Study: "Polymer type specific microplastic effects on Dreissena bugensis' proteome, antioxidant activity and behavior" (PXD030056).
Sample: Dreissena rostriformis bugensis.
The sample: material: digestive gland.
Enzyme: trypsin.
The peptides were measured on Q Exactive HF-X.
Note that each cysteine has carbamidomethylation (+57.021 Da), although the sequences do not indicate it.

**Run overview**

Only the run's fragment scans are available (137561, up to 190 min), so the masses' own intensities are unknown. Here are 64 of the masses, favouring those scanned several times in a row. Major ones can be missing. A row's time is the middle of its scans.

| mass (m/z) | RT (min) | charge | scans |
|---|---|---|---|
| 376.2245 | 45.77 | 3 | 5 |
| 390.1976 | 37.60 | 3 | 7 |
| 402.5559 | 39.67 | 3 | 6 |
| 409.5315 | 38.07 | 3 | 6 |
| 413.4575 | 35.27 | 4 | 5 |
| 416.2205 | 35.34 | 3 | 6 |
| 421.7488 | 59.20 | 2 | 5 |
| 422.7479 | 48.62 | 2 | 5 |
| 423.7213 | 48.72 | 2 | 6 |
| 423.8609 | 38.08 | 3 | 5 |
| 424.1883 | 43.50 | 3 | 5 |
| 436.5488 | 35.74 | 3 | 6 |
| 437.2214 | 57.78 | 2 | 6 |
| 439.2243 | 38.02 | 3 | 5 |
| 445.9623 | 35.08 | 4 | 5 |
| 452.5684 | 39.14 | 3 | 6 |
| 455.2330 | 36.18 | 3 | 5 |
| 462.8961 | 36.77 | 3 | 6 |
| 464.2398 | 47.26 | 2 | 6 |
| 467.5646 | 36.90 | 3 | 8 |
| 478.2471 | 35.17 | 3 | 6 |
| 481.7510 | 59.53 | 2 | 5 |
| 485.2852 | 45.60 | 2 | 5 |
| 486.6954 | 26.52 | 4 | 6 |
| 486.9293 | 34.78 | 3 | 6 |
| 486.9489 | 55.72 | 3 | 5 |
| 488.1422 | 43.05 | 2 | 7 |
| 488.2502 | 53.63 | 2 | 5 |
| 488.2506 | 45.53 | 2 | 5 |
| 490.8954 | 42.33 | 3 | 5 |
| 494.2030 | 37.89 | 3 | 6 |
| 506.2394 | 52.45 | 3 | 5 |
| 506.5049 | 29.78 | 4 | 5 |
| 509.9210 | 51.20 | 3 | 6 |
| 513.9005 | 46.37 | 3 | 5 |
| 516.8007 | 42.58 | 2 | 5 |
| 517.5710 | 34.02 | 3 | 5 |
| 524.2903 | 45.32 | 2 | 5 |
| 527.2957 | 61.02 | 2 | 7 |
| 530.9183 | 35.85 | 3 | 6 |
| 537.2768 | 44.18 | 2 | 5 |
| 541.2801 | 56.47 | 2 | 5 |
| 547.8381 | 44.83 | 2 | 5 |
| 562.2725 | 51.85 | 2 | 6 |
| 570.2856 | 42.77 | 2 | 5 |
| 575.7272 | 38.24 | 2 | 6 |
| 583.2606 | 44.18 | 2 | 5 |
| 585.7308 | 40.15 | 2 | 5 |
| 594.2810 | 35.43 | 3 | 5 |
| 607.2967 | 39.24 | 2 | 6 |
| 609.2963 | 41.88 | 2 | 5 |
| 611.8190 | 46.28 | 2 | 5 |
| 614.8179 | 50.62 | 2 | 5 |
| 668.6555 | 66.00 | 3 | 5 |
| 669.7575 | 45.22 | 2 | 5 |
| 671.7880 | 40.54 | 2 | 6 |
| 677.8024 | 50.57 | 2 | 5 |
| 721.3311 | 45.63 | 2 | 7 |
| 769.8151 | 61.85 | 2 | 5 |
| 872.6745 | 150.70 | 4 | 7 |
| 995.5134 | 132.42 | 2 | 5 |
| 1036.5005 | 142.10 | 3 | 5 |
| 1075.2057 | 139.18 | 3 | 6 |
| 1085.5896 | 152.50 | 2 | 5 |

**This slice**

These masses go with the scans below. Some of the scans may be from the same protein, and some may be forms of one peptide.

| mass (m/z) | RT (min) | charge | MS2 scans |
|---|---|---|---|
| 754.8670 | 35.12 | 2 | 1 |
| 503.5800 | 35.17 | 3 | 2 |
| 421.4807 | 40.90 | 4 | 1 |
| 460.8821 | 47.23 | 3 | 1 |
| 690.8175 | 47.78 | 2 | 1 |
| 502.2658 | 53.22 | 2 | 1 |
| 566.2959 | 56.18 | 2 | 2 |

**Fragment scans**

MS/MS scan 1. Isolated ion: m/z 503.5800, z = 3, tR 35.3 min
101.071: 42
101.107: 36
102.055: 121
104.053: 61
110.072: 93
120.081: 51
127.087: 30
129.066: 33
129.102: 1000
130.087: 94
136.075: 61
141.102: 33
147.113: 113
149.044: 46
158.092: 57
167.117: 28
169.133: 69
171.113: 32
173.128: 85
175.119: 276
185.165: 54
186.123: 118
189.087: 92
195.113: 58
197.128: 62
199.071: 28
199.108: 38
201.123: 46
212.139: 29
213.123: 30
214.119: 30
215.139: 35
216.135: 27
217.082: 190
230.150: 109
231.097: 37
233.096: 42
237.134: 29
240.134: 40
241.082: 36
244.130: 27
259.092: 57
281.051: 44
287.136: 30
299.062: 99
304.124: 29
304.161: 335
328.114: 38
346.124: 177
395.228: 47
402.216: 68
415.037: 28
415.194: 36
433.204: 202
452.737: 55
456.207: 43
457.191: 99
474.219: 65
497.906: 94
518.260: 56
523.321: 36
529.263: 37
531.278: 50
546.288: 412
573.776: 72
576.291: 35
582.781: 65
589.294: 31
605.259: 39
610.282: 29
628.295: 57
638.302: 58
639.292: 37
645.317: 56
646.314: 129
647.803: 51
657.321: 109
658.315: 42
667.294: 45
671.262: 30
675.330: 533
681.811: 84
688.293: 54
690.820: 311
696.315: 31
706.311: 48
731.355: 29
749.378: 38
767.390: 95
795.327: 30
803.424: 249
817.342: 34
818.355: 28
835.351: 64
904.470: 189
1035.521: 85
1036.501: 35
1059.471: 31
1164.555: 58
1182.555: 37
Marked peaks:
175.119 → y1 +R
304.161 → y2 +E
433.204 → y3 +E
546.288 → y4 +L
675.330 → y5 +E
803.424 → y6 +K
402.216 → y6²⁺
904.470 → y7 +T
452.737 → y7²⁺
1035.521 → y8 +M
518.260 → y8²⁺
1164.555 → y9 +E
582.781 → y9²⁺
690.820 → y11²⁺ +SE
216.135 → b2 +KS
474.219 → b4 +EE
605.259 → b5 +M
706.311 → b6 +T
158.092 → y1-NH3
287.136 → y2-NH3
415.194 → y3-H2O
529.263 → y4-NH3
657.321 → y5-H2O
573.776 → y9-H2O²⁺
638.302 → y10-H2O²⁺
681.811 → y11-H2O²⁺
199.108 → b2-NH3
456.207 → b4-H2O
457.191 → b4-NH3
688.293 → b6-H2O
101.107 → a1
497.906 → parent-NH3³⁺
189.087 → SE-CO internal
199.071 → SE-H2O internal
212.139 → TK-H2O internal
217.082 → SE internal
230.150 → TK internal
231.097 → EE-CO internal
233.096 → MT internal
241.082 → EE-H2O internal
259.092 → EE internal
328.114 → SEE-H2O internal
346.124 → SEE internal
102.055 → immonium E
104.053 → immonium M
Proposed sequence: KSEEMTKELEER
Estimated probability: 99%
From: Stathmin (DPMN_091317, A0A9D4KZB6, Dreissena polymorpha)

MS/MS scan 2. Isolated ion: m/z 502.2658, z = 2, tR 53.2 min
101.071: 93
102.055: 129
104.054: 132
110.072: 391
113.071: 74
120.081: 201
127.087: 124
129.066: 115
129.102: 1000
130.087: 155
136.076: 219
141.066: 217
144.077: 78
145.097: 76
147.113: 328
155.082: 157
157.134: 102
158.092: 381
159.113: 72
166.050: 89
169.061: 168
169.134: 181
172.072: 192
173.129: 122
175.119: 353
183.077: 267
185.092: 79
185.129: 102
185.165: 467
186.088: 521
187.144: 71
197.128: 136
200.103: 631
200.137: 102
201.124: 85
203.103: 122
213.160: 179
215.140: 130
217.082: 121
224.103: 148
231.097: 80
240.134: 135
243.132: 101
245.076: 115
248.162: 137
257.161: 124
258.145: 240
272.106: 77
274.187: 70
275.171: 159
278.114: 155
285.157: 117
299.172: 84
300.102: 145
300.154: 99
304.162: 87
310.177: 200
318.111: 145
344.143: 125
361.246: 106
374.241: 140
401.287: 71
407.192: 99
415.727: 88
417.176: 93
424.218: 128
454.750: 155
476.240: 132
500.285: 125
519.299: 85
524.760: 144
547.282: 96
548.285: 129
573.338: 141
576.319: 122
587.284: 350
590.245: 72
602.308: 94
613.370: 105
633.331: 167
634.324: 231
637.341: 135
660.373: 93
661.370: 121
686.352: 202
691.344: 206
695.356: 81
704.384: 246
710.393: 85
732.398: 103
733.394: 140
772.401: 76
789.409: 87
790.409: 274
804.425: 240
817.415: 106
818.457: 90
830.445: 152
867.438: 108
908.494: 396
Marked peaks:
147.113 → y1 +K
275.171 → y2 +Q
374.241 → y3 +V
576.319 → y5 +AM
691.344 → y6 +D
804.425 → y7 +I
200.103 → b2 +AQ
129.102 → y1-H2O
130.087 → y1-NH3
257.161 → y2-H2O
258.145 → y2-NH3
183.077 → b2-NH3
101.071 → immonium Q
104.054 → immonium M
Proposed sequence: AQIDAMVQK
Estimated probability: 99%
From: Stathmin (DPMN_091317, A0A9D4KZB6, Dreissena polymorpha)

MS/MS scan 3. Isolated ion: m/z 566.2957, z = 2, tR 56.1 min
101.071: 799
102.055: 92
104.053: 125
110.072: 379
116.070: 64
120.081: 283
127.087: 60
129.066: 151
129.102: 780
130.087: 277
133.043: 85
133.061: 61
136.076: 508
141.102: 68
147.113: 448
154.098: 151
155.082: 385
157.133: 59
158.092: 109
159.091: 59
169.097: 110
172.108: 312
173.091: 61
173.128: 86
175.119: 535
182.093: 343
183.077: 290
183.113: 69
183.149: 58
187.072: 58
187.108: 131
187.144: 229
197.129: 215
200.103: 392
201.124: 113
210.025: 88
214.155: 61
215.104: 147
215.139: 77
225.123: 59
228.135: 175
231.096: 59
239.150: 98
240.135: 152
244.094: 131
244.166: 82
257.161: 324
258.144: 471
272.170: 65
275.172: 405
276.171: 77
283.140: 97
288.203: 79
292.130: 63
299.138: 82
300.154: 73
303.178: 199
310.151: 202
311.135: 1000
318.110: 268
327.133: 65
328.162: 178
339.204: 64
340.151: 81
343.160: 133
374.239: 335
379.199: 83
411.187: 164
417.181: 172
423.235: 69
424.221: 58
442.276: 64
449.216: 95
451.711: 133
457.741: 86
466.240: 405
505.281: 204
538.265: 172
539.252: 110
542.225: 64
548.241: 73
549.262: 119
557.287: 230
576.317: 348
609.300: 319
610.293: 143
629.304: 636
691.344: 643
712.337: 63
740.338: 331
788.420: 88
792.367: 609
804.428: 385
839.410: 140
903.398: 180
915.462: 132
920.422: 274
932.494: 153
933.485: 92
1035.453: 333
Compared with scan 2, this peptide measures about 128.06 Da heavier. Recurring here: scan 2's y1, y2, y3, y5, y6 and y7. Moved by the same mass: scan 2's b2 to 328.162 (b3 here).
Marked peaks:
147.113 → y1 +K
275.172 → y2 +Q
374.239 → y3 +V
505.281 → y4 +M
576.317 → y5 +A
691.344 → y6 +D
804.428 → y7 +I
932.494 → y8 +Q
200.103 → b2 +QA
328.162 → b3 +Q
129.102 → y1-H2O
130.087 → y1-NH3
257.161 → y2-H2O
258.144 → y2-NH3
915.462 → y8-NH3
457.741 → y8-H2O²⁺
182.093 → b2-H2O
183.077 → b2-NH3
310.151 → b3-H2O
311.135 → b3-NH3
423.235 → b4-H2O
424.221 → b4-NH3
538.265 → b5-H2O
609.300 → b6-H2O
740.338 → b7-H2O
839.410 → b8-H2O
101.071 → a1
172.108 → a2
557.287 → parent-H2O²⁺
187.072 → DA internal
228.135 → VQ internal
300.154 → IDA internal
318.110 → DAM internal
417.181 → DAMV internal
104.053 → immonium M
Proposed sequence: QAQIDAMVQK
Estimated probability: 99%
From: Stathmin (DPMN_091317, A0A9D4KZB6, Dreissena polymorpha)

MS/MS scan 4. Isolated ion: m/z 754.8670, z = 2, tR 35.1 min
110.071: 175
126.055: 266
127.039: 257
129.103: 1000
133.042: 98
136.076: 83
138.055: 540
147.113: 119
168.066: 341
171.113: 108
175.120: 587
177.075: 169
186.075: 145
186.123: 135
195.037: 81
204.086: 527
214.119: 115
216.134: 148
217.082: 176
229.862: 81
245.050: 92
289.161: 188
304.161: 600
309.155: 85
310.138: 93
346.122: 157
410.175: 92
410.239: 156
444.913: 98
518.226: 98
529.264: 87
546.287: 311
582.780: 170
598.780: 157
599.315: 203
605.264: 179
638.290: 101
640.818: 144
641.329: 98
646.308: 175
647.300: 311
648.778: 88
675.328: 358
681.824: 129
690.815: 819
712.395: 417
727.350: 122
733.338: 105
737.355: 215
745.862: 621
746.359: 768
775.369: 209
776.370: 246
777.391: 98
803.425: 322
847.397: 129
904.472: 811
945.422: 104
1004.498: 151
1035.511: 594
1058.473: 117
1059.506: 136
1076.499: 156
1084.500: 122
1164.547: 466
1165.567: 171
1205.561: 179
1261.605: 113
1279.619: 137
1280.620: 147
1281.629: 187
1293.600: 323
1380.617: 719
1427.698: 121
The same neutral mass as scan 1, in a different charge state and at about the same time. The peaks in common include scan 1's y4, y5, y6, y7, y8, y9, y9²⁺ and y11²⁺.
Marked peaks:
175.120 → y1 +R
304.161 → y2 +E
546.287 → y4 +LE
675.328 → y5 +E
803.425 → y6 +K
904.472 → y7 +T
1035.511 → y8 +M
1164.547 → y9 +E
582.780 → y9²⁺
1293.600 → y10 +E
647.300 → y10²⁺
1380.617 → y11 +S
690.815 → y11²⁺
216.134 → b2 +KS
605.264 → b5 +EEM
1205.561 → b10
529.264 → y4-NH3
638.290 → y10-H2O²⁺
945.422 → b8-H2O
1059.506 → b9-NH3
745.862 → parent-H2O²⁺
746.359 → parent-NH3²⁺
217.082 → SE internal
346.122 → SEE internal
Proposed sequence: KSEEMTKELEER
Estimated probability: 99%
From: Stathmin (DPMN_091317, A0A9D4KZB6, Dreissena polymorpha)

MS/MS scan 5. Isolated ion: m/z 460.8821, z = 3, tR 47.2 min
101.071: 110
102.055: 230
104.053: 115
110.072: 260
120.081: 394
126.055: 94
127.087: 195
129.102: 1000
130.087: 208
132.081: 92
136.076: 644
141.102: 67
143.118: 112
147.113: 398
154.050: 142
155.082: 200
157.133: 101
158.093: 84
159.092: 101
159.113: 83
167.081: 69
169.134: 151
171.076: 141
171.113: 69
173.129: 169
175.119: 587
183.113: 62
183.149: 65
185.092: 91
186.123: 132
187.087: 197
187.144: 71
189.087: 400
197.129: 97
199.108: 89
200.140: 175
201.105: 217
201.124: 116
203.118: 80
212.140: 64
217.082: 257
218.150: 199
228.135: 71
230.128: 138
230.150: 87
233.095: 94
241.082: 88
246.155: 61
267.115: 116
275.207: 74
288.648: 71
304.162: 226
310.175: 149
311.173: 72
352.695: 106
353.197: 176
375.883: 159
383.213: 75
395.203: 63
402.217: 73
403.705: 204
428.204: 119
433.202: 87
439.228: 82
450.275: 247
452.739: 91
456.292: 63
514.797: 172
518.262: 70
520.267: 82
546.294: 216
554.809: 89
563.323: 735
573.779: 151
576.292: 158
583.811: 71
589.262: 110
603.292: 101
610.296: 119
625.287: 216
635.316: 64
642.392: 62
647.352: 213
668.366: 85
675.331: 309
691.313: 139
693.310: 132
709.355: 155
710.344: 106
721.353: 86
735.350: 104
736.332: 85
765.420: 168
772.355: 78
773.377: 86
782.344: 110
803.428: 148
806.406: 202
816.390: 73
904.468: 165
Compared with scan 1, this peptide measures about 128.09 Da lighter. Recurring here: that scan's y3, y4, y5, y6, y6²⁺, y7, y7²⁺ and y8²⁺.
Marked peaks:
175.119 → y1 +R
304.162 → y2 +E
433.202 → y3 +E
546.294 → y4 +L
675.331 → y5 +E
803.428 → y6 +K
402.217 → y6²⁺
904.468 → y7 +T
452.739 → y7²⁺
518.262 → y8²⁺ +M
217.082 → b2 +SE
158.093 → y1-NH3
573.779 → y9-H2O²⁺
189.087 → a2
102.055 → immonium E
104.053 → immonium M
Proposed sequence: SEEMTKELEER
Estimated probability: 99%
From: Stathmin (DPMN_091317, A0A9D4KZB6, Dreissena polymorpha)

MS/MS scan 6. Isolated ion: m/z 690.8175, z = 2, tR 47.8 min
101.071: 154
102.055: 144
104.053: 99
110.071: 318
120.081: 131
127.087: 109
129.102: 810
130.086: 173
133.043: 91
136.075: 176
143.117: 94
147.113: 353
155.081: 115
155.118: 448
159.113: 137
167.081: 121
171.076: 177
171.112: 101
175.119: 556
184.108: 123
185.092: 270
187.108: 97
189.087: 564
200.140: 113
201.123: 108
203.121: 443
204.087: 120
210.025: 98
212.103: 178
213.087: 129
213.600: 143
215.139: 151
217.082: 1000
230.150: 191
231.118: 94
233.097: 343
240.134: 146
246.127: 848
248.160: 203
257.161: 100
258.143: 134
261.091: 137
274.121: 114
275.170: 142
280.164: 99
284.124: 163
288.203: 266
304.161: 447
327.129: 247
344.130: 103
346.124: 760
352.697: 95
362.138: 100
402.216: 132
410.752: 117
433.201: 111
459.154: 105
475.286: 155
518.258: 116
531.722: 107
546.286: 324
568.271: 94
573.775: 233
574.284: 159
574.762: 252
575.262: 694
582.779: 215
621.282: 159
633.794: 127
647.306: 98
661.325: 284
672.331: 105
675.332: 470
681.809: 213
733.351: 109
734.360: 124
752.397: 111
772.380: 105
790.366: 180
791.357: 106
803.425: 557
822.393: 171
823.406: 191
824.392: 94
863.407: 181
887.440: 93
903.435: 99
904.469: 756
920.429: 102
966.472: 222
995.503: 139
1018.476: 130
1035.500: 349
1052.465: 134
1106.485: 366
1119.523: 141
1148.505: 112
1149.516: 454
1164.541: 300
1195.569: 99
Same neutral mass as scan 5, at another charge. The peaks in common include scan 5's y2, y3, y4, y5, y6, y6²⁺, y7 and y8²⁺.
Marked peaks:
175.119 → y1 +R
304.161 → y2 +E
433.201 → y3 +E
546.286 → y4 +L
675.332 → y5 +E
803.425 → y6 +K
402.216 → y6²⁺
904.469 → y7 +T
1035.500 → y8 +M
518.258 → y8²⁺
1164.541 → y9 +E
582.779 → y9²⁺
647.306 → y10²⁺ +E
217.082 → b2 +SE
346.124 → b3 +E
887.440 → y7-NH3
1018.476 → y8-NH3
573.775 → y9-H2O²⁺
459.154 → b4-H2O
189.087 → a2
681.809 → parent-H2O²⁺
344.130 → EMT-H2O internal
362.138 → EMT internal
102.055 → immonium E
104.053 → immonium M
Proposed sequence: SEEMTKELEER
Estimated probability: 99%
From: Stathmin (DPMN_091317, A0A9D4KZB6, Dreissena polymorpha)

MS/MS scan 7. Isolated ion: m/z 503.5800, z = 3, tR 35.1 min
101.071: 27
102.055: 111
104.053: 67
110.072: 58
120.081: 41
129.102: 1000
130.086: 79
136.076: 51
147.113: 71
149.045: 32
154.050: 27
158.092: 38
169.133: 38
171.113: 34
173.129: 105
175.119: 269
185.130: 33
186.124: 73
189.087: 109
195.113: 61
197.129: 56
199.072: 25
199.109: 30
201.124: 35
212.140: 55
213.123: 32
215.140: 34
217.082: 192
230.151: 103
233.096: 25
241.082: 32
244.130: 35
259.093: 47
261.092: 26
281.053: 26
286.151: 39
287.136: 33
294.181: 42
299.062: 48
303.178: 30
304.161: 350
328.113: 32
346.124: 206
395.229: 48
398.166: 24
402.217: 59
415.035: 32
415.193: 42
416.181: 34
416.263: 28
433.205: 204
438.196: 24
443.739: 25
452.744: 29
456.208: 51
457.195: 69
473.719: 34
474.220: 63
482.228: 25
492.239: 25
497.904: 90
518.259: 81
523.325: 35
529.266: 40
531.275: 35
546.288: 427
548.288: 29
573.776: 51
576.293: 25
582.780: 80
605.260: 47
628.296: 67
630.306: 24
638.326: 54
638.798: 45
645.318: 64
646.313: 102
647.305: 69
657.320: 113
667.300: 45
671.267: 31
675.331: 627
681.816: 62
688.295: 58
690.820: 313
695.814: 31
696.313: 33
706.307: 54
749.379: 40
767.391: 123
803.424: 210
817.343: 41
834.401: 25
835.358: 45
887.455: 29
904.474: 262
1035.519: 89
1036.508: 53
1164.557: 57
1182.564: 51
The same precursor as scan 1 and at about the same time. Recurring here: that scan's y6²⁺, y7, y7²⁺, y8, y8²⁺, y9, y9²⁺ and y11²⁺.
Marked peaks:
175.119 → y1 +R
304.161 → y2 +E
433.205 → y3 +E
546.288 → y4 +L
675.331 → y5 +E
803.424 → y6 +K
402.217 → y6²⁺
904.474 → y7 +T
452.744 → y7²⁺
1035.519 → y8 +M
518.259 → y8²⁺
1164.557 → y9 +E
582.780 → y9²⁺
647.305 → y10²⁺ +E
690.820 → y11²⁺ +S
474.220 → b4
605.260 → b5 +M
706.307 → b6 +T
834.401 → b7 +K
482.228 → b8²⁺ +E
158.092 → y1-NH3
286.151 → y2-H2O
287.136 → y2-NH3
415.193 → y3-H2O
416.181 → y3-NH3
529.266 → y4-NH3
657.320 → y5-H2O
887.455 → y7-NH3
443.739 → y7-H2O²⁺
573.776 → y9-H2O²⁺
681.816 → y11-H2O²⁺
199.109 → b2-NH3
456.208 → b4-H2O
457.195 → b4-NH3
688.295 → b6-H2O
497.904 → parent-NH3³⁺
189.087 → SE-CO internal
199.072 → SE-H2O internal
212.140 → TK-H2O internal
217.082 → SE internal
230.151 → TK internal
233.096 → MT internal
241.082 → EE-H2O internal
259.093 → EE internal
261.092 → EM internal
328.113 → SEE-H2O internal
346.124 → SEE internal
102.055 → immonium E
104.053 → immonium M
Proposed sequence: KSEEMTKELEER
Estimated probability: 99%
From: Stathmin (DPMN_091317, A0A9D4KZB6, Dreissena polymorpha)

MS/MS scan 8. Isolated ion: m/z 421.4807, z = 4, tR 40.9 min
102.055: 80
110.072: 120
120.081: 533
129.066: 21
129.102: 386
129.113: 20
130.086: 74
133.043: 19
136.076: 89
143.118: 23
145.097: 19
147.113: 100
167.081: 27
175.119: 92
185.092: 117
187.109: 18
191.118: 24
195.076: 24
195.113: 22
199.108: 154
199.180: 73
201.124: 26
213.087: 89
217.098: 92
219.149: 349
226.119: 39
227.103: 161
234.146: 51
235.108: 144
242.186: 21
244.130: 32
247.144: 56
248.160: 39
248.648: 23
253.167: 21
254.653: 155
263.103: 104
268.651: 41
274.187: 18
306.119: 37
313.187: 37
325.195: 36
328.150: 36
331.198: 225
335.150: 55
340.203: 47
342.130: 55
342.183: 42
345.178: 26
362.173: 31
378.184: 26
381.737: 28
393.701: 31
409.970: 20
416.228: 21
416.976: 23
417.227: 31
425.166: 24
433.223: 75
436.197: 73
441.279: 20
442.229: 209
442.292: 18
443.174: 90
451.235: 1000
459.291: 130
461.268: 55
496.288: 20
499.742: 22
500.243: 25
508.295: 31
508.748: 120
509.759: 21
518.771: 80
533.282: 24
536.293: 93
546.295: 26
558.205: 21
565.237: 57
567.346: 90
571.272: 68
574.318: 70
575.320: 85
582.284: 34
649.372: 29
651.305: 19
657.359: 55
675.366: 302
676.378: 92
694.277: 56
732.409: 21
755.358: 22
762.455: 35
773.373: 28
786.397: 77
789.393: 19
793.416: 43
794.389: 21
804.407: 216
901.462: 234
Marked peaks:
175.119 → y1 +R
335.150 → y2 +C
436.197 → y3 +T
565.237 → y4 +E
694.277 → y5 +E
574.318 → y9²⁺
536.293 → b4
268.651 → b4²⁺
649.372 → b5 +L
325.195 → b5²⁺
762.455 → b6 +L
381.737 → b6²⁺
253.167 → b2-NH3
191.118 → b3-H2O²⁺
416.976 → parent-H2O⁴⁺
417.227 → parent-NH3⁴⁺
102.055 → immonium E
110.072 → immonium H
129.113 → immonium R
133.043 → immonium C(cam)
Proposed sequence: LREHLLKVEETCR
Estimated probability: 90%
From: Stathmin (DPMN_091317, A0A9D4KZB6, Dreissena polymorpha)
Probably mixed in: VFDPETDKPSK/3 at m/z 421.55, with y1 147.113, y2 234.146, b2 247.144, y3 331.198, b3 362.173, y4 459.291, y6 675.366, y7 804.407, y8 901.462

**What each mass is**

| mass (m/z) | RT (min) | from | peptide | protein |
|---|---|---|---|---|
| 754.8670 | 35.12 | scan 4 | KSEEMTKELEER | Stathmin (A0A9D4KZB6) |
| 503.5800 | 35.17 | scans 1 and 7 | KSEEMTKELEER | Stathmin (A0A9D4KZB6) |
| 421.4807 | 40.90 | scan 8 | LREHLLKVEETCR | Stathmin (A0A9D4KZB6) |
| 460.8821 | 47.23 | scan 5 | SEEMTKELEER | Stathmin (A0A9D4KZB6) |
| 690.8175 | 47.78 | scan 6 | SEEMTKELEER | Stathmin (A0A9D4KZB6) |
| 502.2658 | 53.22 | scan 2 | AQIDAMVQK | Stathmin (A0A9D4KZB6) |
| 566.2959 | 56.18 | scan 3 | QAQIDAMVQK | Stathmin (A0A9D4KZB6) |

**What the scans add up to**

- Scans 1, 2, 3, 4, 5, 6, 7 and 8: 5 peptides of Stathmin (DPMN_091317, A0A9D4KZB6, Dreissena polymorpha). These scans cover residues 156-180 and 193-202 of its 206 residues.